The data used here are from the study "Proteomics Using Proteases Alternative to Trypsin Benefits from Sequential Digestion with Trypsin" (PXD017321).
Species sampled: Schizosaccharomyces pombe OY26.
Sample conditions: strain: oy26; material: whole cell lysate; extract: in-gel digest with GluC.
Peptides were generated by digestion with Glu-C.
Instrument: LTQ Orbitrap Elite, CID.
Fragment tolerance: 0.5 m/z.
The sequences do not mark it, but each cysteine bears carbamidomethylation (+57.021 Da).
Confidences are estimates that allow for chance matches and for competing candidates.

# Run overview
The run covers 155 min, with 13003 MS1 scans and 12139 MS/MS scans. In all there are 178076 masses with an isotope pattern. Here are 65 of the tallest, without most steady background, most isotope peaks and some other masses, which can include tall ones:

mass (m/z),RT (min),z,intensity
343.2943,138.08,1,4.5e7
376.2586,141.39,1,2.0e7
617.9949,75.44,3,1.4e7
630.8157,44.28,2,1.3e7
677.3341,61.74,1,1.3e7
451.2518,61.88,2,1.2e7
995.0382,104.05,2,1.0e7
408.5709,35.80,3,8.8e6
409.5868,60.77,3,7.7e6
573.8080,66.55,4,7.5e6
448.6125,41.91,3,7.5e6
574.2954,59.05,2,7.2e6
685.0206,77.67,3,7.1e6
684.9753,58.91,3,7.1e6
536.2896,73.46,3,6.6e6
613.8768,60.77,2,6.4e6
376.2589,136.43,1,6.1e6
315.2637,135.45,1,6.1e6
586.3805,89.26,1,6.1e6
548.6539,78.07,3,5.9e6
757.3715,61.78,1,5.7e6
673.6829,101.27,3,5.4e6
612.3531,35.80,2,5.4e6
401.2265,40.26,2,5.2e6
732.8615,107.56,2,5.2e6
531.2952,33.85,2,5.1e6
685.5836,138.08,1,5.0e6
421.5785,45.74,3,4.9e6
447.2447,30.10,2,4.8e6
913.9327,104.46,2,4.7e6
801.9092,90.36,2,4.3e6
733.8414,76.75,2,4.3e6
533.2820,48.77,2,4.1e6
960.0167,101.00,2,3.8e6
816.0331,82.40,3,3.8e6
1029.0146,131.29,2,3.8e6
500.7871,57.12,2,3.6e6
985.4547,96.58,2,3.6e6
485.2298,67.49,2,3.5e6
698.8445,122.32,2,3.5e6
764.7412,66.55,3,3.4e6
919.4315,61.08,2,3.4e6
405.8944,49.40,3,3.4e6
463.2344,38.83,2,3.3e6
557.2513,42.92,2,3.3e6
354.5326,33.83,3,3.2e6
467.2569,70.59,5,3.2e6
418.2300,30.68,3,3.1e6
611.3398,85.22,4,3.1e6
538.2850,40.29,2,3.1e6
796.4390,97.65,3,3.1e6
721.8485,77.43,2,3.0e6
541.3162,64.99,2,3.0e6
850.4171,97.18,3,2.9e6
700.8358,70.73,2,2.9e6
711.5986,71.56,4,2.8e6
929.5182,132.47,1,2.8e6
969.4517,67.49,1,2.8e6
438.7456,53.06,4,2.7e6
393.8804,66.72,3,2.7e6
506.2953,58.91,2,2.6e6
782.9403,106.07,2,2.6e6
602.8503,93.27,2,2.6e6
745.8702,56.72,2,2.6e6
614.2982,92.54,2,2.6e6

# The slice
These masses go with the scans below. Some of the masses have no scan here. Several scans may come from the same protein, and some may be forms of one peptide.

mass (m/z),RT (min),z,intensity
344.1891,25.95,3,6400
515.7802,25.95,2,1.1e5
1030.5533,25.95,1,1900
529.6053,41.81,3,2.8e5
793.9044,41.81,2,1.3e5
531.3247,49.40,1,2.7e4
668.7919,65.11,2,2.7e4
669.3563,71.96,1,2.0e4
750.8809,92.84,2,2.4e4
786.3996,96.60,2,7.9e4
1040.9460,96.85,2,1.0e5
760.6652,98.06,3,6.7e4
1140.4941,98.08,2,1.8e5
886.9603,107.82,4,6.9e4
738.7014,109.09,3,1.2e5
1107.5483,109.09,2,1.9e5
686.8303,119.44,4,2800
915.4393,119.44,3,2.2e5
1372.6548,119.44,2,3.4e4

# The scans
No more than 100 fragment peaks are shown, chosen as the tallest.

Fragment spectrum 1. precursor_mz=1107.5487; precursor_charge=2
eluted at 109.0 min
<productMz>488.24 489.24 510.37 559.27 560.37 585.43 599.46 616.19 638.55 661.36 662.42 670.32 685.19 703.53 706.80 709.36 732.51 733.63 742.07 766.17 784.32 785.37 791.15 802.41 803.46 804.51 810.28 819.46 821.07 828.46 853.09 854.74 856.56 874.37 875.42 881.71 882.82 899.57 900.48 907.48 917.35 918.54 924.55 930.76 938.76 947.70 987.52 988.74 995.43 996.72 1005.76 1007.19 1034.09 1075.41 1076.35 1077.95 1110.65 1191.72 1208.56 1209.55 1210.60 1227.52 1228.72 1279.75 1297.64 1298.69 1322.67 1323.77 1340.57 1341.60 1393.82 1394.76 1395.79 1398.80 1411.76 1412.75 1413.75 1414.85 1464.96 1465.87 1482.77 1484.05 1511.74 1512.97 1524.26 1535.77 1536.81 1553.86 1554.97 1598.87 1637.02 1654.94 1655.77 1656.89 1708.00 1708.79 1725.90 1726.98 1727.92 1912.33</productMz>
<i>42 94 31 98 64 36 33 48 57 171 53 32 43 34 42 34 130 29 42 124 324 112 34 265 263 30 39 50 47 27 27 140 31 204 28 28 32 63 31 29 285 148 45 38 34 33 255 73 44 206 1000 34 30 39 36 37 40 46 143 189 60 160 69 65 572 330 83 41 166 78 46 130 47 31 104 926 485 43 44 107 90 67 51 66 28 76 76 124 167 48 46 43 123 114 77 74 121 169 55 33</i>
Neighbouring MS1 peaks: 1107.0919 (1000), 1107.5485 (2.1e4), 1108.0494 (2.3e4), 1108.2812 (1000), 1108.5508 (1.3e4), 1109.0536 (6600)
Ion assignments:
ion	m/z
y5+	489.24
y7+	661.36
y8+	732.51
y10+	874.37
y11+	987.52
y14+	1297.64
y15+	1412.75
y16+	1511.74
y17+	1598.87
y18+	1655.77
y19+	1726.98
b5+	488.24
b6+	559.27
b7+	616.19
b8+	703.53
b9+	802.41
b10+	917.35
b13+	1227.52
b14+	1340.57
b15+	1411.76
b16+	1482.77
b17+	1553.86
b18+	1654.94
b19+	1725.90
y10-H2O+	856.56
y14-H2O+	1279.75
b8-H2O+	685.19
b9-H2O+	784.32
b10-H2O+	899.57
b12-H2O+	1110.65
b13-H2O+	1209.55
b14-H2O+	1322.67
b15-H2O+	1393.82
b16-NH3+	1465.87
b17-H2O+	1535.77
b19-H2O+	1708.00
b15-NH3+ or y15-H2O+	1394.76
y7+ isotope	662.42
y8+ isotope	733.63
b9-H2O+ isotope	785.37
y10+ isotope	875.42
b10-H2O+ isotope	900.48
b10+ isotope	918.54
y14+ isotope	1298.69
b14+ isotope	1341.60
y15+ isotope	1413.75
y18+ isotope	1656.89
y19+ isotope	1727.92
What it could be:
1) ITDSAAGSVDPNVLAAATAGQVGE (99%)

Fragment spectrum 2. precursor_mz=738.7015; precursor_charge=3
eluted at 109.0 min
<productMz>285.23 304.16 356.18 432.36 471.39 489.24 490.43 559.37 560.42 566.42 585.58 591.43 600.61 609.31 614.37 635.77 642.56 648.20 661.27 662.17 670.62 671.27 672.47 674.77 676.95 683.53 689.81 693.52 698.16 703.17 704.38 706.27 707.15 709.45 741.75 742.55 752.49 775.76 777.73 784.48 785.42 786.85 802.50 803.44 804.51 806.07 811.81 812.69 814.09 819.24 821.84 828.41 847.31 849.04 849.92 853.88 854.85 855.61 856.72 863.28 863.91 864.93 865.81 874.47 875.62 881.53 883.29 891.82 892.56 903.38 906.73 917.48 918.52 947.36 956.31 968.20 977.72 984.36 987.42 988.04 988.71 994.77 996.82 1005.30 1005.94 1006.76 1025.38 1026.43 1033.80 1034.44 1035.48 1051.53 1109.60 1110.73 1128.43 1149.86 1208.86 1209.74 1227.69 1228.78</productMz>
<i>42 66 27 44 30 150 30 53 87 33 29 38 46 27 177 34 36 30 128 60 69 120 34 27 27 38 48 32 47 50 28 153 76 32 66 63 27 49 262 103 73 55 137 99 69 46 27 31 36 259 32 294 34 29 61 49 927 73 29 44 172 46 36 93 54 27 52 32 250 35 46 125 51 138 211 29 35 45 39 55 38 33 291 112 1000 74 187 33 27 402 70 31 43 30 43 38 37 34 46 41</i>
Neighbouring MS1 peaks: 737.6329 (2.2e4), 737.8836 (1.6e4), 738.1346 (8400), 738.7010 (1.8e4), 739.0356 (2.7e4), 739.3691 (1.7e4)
The same neutral mass as scan 1, in a different charge state and at about the same time. Shared peaks include scan 1's b6+, b9+, b10+, b13+, y5+, y7+ and y10+.
Ion assignments:
ion	m/z
y3+	304.16
y5+	489.24
y6+	560.42
y7+	661.27
y9+	803.44
y10+	874.47
b6+	559.37
b9+	802.50
b10+	917.48
b13+	1227.69
b13++	614.37
b14++	671.27
b15++	706.27
b17++	777.73
b21++	956.31
b22++	1005.94
b23++	1034.44
b9-H2O+	784.48
b18-H2O++	819.24
b22-H2O++	996.82
y5+ isotope	490.43
y7+ isotope	662.17
y10+ isotope	875.62
b10+ isotope	918.52
b13+ isotope	1228.78
What it could be:
1) ITDSAAGSVDPNVLAAATAGQVGE (90%)

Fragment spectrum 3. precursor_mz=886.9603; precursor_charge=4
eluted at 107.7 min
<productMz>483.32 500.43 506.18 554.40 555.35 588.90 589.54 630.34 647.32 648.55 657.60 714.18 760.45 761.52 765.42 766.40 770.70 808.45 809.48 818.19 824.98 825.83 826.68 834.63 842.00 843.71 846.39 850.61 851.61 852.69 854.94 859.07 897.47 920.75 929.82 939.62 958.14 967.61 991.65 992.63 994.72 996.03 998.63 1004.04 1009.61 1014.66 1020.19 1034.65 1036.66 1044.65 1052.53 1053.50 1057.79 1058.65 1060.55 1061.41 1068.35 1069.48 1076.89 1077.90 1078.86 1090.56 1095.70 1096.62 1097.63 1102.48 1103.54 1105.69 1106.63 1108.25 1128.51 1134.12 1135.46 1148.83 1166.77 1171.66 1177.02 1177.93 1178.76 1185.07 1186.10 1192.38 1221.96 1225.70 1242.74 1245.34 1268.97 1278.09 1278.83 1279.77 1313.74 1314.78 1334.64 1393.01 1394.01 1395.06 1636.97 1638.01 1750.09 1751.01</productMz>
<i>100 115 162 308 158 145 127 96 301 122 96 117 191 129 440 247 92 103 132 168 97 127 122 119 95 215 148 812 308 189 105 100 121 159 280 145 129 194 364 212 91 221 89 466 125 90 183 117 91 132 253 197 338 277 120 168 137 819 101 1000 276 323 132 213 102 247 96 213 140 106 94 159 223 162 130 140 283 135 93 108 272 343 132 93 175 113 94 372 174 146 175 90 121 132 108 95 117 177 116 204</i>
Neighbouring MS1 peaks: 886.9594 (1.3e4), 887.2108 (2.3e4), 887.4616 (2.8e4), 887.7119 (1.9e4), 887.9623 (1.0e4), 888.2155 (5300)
Ion assignments:
ion	m/z
y6+	647.32
y7+	760.45
y8+	897.47
y10+	1171.66
y11+	1242.74
y12+	1313.74
y12++	657.60
y13++	714.18
y14++	770.70
y15++	834.63
y23++	1278.09
y24++	1334.64
b5+	554.40
b7+	765.42
b9+	991.65
b10+	1105.69
b11++	588.90
b15+	1636.97
b16+	1750.09
b17++	939.62
a8+	850.61
y9+ or b29+++	1057.79
b7+ isotope	766.40
b9+ isotope	992.63
b10+ isotope	1106.63
y12+ isotope	1314.78
What it could be:
1) [Acetyl]-AQVGRPNILNATDEDIKQLLAANCHIGSKNLE (99%)

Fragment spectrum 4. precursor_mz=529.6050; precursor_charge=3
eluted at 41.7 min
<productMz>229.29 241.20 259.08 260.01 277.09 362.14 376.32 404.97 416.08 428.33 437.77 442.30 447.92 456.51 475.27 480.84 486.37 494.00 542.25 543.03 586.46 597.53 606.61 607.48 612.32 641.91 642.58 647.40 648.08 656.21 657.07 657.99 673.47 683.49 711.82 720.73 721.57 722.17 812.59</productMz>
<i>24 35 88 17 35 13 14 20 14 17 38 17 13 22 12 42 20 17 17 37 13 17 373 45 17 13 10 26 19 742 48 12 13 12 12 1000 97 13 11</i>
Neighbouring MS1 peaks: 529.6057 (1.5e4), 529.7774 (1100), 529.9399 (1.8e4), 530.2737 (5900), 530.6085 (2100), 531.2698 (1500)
Ion assignments:
ion	m/z
y2+	277.09
b13++	606.61
b14++	656.21
b14+++	437.77
b15++	720.73
b15+++	480.84
y2-H2O+	259.08
What it could be:
1) AKKAAAAAAEEAQVEE (90%)

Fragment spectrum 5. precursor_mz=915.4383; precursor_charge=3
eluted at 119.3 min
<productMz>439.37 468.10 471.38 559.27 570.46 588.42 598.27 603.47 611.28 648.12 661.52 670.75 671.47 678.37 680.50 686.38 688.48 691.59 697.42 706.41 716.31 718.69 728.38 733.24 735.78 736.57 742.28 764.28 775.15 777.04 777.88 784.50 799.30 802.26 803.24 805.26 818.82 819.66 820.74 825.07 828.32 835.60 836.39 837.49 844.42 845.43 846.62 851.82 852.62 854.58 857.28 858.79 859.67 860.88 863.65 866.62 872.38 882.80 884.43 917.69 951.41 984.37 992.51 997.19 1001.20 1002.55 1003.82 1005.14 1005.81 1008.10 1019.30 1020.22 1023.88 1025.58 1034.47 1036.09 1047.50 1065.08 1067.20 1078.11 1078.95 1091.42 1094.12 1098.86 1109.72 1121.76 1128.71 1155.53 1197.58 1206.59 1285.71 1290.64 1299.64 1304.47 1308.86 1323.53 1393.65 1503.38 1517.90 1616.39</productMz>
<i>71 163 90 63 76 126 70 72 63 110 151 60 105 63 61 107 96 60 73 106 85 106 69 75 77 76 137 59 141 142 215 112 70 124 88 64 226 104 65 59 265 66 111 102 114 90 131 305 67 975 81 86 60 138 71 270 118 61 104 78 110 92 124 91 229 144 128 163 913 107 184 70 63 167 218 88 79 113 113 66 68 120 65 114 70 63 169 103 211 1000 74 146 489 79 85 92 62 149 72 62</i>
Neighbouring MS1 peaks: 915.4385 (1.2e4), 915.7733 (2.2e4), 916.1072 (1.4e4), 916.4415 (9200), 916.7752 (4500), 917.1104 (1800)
Against scan 1, this peptide measures about 530.21 Da heavier. Shared peaks include scan 1's b6+ and b9+. Moved by the same mass: scan 1's y5+ to 1019.30 (y9+ here), y11+ to 1517.90 (y15+ here).
Ion assignments:
ion	m/z
y5+	678.37
y9+	1019.30
y15+	1517.90
b6+	559.27
b9+	802.26
b12+	1128.71
b14++	670.75
b15++	706.41
b16++	742.28
b17++	777.88
b18++	828.32
b19++	863.65
b22++	1005.81
b23++	1034.47
b24++	1098.86
b25++	1155.53
b7-H2O+	598.27
b15-H2O+	1393.65
b15-H2O++	697.42
b19-H2O++	854.58
y9+ isotope	1020.22
What it could be:
1) ITDSAAGSVDPNVLAAATAGQVGENTWE (90%)

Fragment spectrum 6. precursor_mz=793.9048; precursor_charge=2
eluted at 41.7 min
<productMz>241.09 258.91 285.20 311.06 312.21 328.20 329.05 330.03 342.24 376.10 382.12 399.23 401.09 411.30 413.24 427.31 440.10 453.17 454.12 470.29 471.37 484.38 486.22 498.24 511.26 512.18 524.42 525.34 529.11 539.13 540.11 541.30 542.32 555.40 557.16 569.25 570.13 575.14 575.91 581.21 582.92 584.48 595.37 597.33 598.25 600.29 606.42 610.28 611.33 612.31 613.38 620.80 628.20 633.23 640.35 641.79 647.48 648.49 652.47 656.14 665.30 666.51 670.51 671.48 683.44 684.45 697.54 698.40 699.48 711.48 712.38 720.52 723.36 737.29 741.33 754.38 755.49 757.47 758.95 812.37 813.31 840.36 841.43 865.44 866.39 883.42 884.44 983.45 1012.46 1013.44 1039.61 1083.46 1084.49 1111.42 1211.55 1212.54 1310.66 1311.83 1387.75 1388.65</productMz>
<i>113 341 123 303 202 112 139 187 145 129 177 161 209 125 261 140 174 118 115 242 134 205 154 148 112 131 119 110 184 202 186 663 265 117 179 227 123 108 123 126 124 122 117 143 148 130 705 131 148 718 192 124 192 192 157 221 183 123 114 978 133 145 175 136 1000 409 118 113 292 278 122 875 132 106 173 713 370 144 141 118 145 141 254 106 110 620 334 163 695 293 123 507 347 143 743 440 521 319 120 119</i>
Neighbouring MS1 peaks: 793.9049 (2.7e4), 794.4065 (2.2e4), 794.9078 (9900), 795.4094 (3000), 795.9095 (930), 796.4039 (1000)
Ion assignments:
ion	m/z
y3+	376.10
y5+	575.14
y14+	1387.75
b3+	328.20
b4+	399.23
b5+	470.29
b6+	541.30
b7+	612.31
b8+	683.44
b9+	754.38
b10+	883.42
b11+	1012.46
b12+	1083.46
b13+	1211.55
b13++	606.42
b14+	1310.66
b15++	720.52
y5-H2O+	557.16
b3-NH3+	311.06
b4-NH3+	382.12
b5-NH3+	453.17
b7-NH3+	595.37
b8-H2O+	665.30
b10-H2O+	865.44
b10-NH3+	866.39
b6+ isotope	542.32
b7+ isotope	613.38
b8+ isotope	684.45
b9+ isotope	755.49
b10+ isotope	884.44
b11+ isotope	1013.44
b12+ isotope	1084.49
b13+ isotope	1212.54
b14+ isotope	1311.83
y14+ isotope	1388.65
What it could be:
1) AKKAAAAAAEEAQVEE (99%)

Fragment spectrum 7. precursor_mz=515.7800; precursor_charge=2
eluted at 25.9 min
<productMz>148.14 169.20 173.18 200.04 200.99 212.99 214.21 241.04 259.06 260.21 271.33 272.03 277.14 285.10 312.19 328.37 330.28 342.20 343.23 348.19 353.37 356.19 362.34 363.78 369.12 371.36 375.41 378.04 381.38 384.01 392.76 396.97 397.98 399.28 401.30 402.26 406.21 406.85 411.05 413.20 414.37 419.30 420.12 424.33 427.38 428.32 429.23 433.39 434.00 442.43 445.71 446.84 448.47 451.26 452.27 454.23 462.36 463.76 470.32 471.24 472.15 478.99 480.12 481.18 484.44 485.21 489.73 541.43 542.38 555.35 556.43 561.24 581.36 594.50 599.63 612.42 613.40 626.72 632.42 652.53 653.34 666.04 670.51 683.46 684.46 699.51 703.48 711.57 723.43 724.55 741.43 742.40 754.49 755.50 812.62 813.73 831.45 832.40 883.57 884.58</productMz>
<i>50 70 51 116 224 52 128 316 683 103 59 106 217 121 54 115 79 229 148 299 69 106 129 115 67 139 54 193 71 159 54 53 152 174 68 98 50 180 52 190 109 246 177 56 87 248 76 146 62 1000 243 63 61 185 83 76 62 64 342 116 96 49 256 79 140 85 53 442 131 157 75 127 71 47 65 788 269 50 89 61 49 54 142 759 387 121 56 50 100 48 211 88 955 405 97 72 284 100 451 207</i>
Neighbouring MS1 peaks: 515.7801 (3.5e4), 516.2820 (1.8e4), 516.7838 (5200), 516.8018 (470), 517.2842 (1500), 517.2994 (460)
Against scan 6, this peptide measures about 556.25 Da lighter. Recurring here: that scan's b3+, b4+, b5+, b6+, b7+, b8+, b9+ and b10+. Shifted by that mass, divided by the ion's charge: scan 6's b15++ to 442.43 (b10++ here), y14+ to 831.45 (y9+ here).
Ion assignments:
ion	m/z
y1+	148.14
y2+	277.14
y3+	348.19
y4+	419.30
y6+	561.24
y7+	632.42
y8+	703.48
y9+	831.45
b2+	200.04
b3+	328.37
b4+	399.28
b5+	470.32
b6+	541.43
b7+	612.42
b8+	683.46
b9+	754.49
b10+	883.57
b10++	442.43
y4-H2O+	401.30
b4-H2O+	381.38
b7-H2O+	594.50
a4+	371.36
b5+ isotope	471.24
b6+ isotope	542.38
b7+ isotope	613.40
b8+ isotope	684.46
b9+ isotope	755.50
y9+ isotope	832.40
b10+ isotope	884.58
What it could be:
1) AKKAAAAAAEE (99%)

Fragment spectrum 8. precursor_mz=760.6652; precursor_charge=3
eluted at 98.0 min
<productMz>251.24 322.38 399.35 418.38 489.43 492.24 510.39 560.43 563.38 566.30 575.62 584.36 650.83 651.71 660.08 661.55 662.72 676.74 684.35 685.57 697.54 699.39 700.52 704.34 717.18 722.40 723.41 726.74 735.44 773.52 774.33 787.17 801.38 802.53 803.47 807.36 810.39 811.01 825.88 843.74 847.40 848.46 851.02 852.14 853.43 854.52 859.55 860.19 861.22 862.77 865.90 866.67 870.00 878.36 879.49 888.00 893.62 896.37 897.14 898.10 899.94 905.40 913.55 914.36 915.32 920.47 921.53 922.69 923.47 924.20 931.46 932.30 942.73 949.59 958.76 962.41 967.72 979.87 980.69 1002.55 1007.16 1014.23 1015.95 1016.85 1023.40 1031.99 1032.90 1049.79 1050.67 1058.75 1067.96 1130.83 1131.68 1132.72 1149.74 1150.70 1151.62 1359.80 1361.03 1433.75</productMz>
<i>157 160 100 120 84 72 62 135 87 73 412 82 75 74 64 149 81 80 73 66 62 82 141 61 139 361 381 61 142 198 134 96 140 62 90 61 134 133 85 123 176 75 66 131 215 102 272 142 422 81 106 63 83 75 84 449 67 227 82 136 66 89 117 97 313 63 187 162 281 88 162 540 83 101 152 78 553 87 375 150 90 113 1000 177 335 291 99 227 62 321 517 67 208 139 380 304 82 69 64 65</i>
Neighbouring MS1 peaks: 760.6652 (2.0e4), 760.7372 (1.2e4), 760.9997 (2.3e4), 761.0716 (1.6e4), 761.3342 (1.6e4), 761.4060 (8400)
Ion assignments:
ion	m/z
y4+	418.38
y5+	489.43
y6+	560.43
y7+	661.55
y8+	847.40
y9+	962.41
b8+	803.47
b9+	860.19
b10+	931.46
b11+	1002.55
b14++	660.08
b15+	1433.75
b15++	717.18
b16++	810.39
b17++	861.22
b18++	896.37
b19++	932.30
b20++	967.72
b21++	1031.99
b7-H2O+	684.35
b14-H2O++	650.83
b16-H2O++	801.38
b22-H2O++	1058.75
y7+ isotope	662.72
y8+ isotope	848.46
What it could be:
1) GAGDWNTTGAAQTSDWTAAAEAQ (90%)

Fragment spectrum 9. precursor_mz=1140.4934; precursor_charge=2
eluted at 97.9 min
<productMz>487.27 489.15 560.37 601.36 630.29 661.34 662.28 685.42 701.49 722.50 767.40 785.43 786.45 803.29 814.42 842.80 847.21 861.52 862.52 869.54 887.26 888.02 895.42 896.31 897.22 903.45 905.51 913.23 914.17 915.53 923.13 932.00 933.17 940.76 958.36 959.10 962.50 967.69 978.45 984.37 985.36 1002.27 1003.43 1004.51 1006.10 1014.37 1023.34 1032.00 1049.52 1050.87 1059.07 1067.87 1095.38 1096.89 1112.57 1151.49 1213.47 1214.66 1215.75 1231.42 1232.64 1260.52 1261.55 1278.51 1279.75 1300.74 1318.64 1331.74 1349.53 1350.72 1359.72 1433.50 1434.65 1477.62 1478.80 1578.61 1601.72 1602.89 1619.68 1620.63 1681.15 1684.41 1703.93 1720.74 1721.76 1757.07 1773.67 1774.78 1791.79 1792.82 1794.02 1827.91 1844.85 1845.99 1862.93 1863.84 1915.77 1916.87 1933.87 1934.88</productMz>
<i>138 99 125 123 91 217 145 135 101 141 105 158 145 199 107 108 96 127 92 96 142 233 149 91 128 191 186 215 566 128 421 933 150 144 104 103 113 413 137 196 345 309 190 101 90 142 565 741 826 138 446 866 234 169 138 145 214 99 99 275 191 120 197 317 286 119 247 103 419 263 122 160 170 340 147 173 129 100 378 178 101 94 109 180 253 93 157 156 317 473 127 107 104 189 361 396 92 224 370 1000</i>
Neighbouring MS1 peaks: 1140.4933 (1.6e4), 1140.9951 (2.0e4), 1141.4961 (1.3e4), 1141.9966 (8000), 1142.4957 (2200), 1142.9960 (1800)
Same neutral mass as scan 8, in a different charge state and at about the same time. The peaks in common include scan 8's b8+, b11+, b15+, y5+, y6+, y7+, y8+ and y9+.
Ion assignments:
ion	m/z
y5+	489.15
y6+	560.37
y7+	661.34
y8+	847.21
y9+	962.50
y10+	1049.52
y12+	1278.51
y13+	1349.53
y15+	1477.62
y16+	1578.61
b5+	487.27
b6+	601.36
b8+	803.29
b11+	1002.27
b13+	1231.42
b14+	1318.64
b15+	1433.50
b16+	1619.68
b17+	1720.74
b18+	1791.79
b19+	1862.93
b20+	1933.87
y12-H2O+	1260.52
y12-NH3+	1261.55
b8-H2O+	785.43
b10-H2O+	913.23
b11-H2O+	984.37
b11-NH3+	985.36
b12-H2O+	1112.57
b13-H2O+	1213.47
b16-H2O+	1601.72
b18-H2O+	1773.67
b19-H2O+	1844.85
b20-H2O+	1915.77
b20-NH3+	1916.87
a10+	903.45
b11+ isotope	1003.43
b13-H2O+ isotope	1214.66
y13+ isotope	1350.72
b15+ isotope	1434.65
y15+ isotope	1478.80
b16-H2O+ isotope	1602.89
b16+ isotope	1620.63
b18-H2O+ isotope	1774.78
b19+ isotope	1863.84
What it could be:
1) GAGDWNTTGAAQTSDWTAAAEAQ (99%)

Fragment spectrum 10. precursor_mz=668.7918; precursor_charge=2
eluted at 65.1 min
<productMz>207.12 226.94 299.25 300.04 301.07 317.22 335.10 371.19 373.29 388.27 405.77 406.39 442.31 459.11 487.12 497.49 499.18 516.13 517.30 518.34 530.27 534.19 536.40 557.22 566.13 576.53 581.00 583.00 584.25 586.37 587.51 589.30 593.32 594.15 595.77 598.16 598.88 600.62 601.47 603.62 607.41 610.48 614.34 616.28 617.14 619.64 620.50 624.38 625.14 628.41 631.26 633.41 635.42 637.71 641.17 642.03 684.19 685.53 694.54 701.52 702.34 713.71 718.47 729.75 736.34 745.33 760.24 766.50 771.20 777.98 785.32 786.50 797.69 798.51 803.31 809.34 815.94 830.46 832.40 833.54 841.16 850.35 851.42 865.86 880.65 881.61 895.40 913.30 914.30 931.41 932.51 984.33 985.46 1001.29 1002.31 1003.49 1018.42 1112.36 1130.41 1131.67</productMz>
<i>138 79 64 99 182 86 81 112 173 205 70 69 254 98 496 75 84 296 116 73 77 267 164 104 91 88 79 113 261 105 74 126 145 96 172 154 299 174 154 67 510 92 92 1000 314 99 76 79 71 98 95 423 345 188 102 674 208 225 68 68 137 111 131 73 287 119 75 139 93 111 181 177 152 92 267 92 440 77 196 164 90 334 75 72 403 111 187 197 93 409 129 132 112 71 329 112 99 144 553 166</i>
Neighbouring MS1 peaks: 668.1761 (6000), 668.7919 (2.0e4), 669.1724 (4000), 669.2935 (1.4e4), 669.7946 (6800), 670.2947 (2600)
Relative to scan 9, this peptide measures about 943.40 Da lighter. Recurring here: scan 9's b5+, b8+ and b11+. Moved by the same mass: scan 9's y12+ to 335.10 (y3+ here), y15+ to 534.19 (y6+ here), y16+ to 635.42 (y7+ here).
Ion assignments:
ion	m/z
y2+	207.12
y3+	335.10
y6+	534.19
y7+	635.42
y8+	736.34
y9+	850.35
b4+	301.07
b5+	487.12
b7+	702.34
b8+	803.31
b10+	931.41
b11+	1002.31
b12+	1130.41
y10-H2O+	1018.42
b6-NH3+	584.25
b7-H2O+	684.19
b8-H2O+	785.32
b10-H2O+	913.30
b11-H2O+	984.33
b12-H2O+	1112.36
a5+	459.11
y9+ isotope	851.42
b10+ isotope	932.51
b11+ isotope	1003.49
What it could be:
1) GAGDWNTTGAAQTS (99%)

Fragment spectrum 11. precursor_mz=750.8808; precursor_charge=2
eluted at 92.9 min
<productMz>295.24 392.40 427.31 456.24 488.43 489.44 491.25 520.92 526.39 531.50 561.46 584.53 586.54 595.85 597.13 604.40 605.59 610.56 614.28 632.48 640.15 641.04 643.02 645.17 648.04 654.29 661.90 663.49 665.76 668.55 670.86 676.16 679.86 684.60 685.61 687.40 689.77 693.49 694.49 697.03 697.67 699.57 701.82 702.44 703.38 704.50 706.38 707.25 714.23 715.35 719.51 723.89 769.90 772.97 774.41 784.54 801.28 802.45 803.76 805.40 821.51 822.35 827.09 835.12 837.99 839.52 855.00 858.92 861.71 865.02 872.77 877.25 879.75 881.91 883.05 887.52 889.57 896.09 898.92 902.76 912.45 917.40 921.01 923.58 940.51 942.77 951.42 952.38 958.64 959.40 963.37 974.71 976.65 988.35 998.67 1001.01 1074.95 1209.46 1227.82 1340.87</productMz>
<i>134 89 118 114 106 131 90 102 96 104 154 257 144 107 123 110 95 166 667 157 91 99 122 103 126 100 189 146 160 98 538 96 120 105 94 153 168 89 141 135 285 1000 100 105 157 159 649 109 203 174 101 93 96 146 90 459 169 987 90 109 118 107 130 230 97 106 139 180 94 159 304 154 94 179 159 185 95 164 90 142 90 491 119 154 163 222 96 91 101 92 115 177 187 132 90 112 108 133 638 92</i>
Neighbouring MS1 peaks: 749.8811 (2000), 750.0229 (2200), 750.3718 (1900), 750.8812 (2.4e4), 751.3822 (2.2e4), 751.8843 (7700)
Relative to scan 2, this peptide measures about 713.34 Da lighter. The peaks in common include scan 2's b9+, b10+ and b13+.
Ion assignments:
ion	m/z
y6+	584.53
y7+	699.57
y10+	942.77
b5+	488.43
b8+	703.38
b9+	802.45
b10+	917.40
b13+	1227.82
b14+	1340.87
b9-H2O+	784.54
a6+	531.50
What it could be:
1) ITDSAAGSVDPNVLAA (90%)

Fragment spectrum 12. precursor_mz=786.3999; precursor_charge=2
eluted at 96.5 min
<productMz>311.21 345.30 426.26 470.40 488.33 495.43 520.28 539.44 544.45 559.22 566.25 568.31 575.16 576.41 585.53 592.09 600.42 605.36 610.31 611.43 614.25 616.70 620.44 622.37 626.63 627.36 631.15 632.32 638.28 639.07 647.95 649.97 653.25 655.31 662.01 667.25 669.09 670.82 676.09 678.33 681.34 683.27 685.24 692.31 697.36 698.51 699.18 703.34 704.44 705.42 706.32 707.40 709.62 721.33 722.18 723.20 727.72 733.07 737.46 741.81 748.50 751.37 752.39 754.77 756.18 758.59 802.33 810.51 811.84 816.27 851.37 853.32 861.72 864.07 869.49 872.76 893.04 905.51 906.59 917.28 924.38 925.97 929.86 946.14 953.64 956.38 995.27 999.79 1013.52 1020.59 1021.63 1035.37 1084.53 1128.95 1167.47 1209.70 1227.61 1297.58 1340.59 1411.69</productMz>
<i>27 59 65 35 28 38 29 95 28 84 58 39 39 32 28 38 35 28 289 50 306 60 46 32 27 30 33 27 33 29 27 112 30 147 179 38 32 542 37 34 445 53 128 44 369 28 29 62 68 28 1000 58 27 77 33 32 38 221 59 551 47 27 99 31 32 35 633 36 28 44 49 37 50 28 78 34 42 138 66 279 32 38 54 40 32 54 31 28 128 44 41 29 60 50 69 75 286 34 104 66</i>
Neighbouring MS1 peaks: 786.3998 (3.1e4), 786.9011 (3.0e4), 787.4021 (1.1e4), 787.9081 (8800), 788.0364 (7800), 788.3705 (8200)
Compared with scan 11, the neutral mass is about 71.04 Da heavier. Shared peaks include scan 11's b5+, b8+, b9+, b10+, b13+ and b14+. Moved by the same mass: that scan's y6+ to 655.31 (y7+ here), y10+ to 1013.52 (y11+ here).
Ion assignments:
ion	m/z
y4+	345.30
y7+	655.31
y9+	869.49
y10+	956.38
y11+	1013.52
y12+	1084.53
b5+	488.33
b6+	559.22
b8+	703.34
b9+	802.33
b10+	917.28
b13+	1227.61
b14+	1340.59
b15+	1411.69
y5-H2O+	426.26
y7-NH3+	638.28
y8-H2O+	752.39
y9-H2O+	851.37
b8-H2O+	685.24
What it could be:
1) ITDSAAGSVDPNVLAAA (99%)

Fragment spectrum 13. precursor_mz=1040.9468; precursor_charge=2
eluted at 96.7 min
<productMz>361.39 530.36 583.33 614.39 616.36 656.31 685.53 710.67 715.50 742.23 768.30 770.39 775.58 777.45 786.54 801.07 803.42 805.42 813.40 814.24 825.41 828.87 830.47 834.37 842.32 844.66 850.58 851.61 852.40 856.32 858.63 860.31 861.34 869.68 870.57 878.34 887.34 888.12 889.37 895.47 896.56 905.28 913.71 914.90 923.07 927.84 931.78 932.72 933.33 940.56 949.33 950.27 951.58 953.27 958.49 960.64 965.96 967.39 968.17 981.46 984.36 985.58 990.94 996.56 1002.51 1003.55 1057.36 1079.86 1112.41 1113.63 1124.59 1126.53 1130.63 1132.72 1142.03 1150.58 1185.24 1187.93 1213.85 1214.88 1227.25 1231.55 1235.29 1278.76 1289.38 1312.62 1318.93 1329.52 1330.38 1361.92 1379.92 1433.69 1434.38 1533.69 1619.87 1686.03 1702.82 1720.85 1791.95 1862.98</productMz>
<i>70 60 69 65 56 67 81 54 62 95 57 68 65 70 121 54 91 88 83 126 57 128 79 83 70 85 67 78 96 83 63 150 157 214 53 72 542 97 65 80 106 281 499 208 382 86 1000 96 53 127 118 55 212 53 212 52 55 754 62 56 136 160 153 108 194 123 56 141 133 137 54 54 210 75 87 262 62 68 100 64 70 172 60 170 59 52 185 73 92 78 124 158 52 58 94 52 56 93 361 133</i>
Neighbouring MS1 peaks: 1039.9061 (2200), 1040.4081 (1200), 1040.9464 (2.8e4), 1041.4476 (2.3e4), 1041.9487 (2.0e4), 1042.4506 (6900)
Against scan 9, the neutral mass is about 199.09 Da lighter. The peaks in common include that scan's b11+, b13+, b14+, b15+, b16+, b17+, b18+ and b19+. Moved by the same mass: scan 9's y6+ to 361.39 (y4+ here), y10+ to 850.58 (y8+ here), y13+ to 1150.58 (y11+ here), y15+ to 1278.76 (y13+ here), y16+ to 1379.92 (y14+ here).
Ion assignments:
ion	m/z
y4+	361.39
y8+	850.58
y9+	951.58
y11+	1150.58
y13+	1278.76
y14+	1379.92
b8+	803.42
b9+	860.31
b10+	931.78
b11+	1002.51
b12+	1130.63
b13+	1231.55
b14+	1318.93
b15+	1433.69
b16+	1619.87
b17+	1720.85
b18+	1791.95
b19+	1862.98
y11-H2O+	1132.72
b6-H2O+	583.33
b7-NH3+	685.53
b8-NH3+	786.54
b10-H2O+	913.71
b11-NH3+	985.58
b12-NH3+	1113.63
b17-H2O+	1702.82
a8+	775.58
b10-H2O+ isotope	914.90
b10+ isotope	932.72
b11+ isotope	1003.55
What it could be:
1) GAGDWNTTGAAQTSDWTAAAE (99%)

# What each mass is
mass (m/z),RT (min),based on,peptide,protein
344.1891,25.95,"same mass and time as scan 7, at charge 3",AKKAAAAAAEE,rps001
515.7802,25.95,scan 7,AKKAAAAAAEE,rps001
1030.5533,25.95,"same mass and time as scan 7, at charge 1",AKKAAAAAAEE,rps001
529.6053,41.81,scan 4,AKKAAAAAAEEAQVEE,rps001
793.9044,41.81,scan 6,AKKAAAAAAEEAQVEE,rps001
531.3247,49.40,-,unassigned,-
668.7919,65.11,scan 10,GAGDWNTTGAAQTS,rps001
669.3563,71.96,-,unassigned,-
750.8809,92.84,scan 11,ITDSAAGSVDPNVLAA,rps001
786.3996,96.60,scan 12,ITDSAAGSVDPNVLAAA,rps001
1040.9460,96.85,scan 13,GAGDWNTTGAAQTSDWTAAAE,rps001
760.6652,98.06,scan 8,GAGDWNTTGAAQTSDWTAAAEAQ,rps001
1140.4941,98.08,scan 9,GAGDWNTTGAAQTSDWTAAAEAQ,rps001
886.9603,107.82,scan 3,[Acetyl]-AQVGRPNILNATDEDIKQLLAANCHIGSKNLE,rps001
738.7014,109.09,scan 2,ITDSAAGSVDPNVLAAATAGQVGE,rps001
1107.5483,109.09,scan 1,ITDSAAGSVDPNVLAAATAGQVGE,rps001
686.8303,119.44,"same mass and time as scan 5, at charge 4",ITDSAAGSVDPNVLAAATAGQVGENTWE,rps001
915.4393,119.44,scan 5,ITDSAAGSVDPNVLAAATAGQVGENTWE,rps001
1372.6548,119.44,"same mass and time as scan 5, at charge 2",ITDSAAGSVDPNVLAAATAGQVGENTWE,rps001

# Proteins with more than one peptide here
- Scans 1, 2, 3, 4, 5, 6, 7, 8, 9, 10, 11, 12 and 13: 10 peptides of Small ribosomal subunit protein uS2A (rps001, Q9Y7L8). These scans cover residues 2-33, 218-233 and 242-292 of its 292 residues.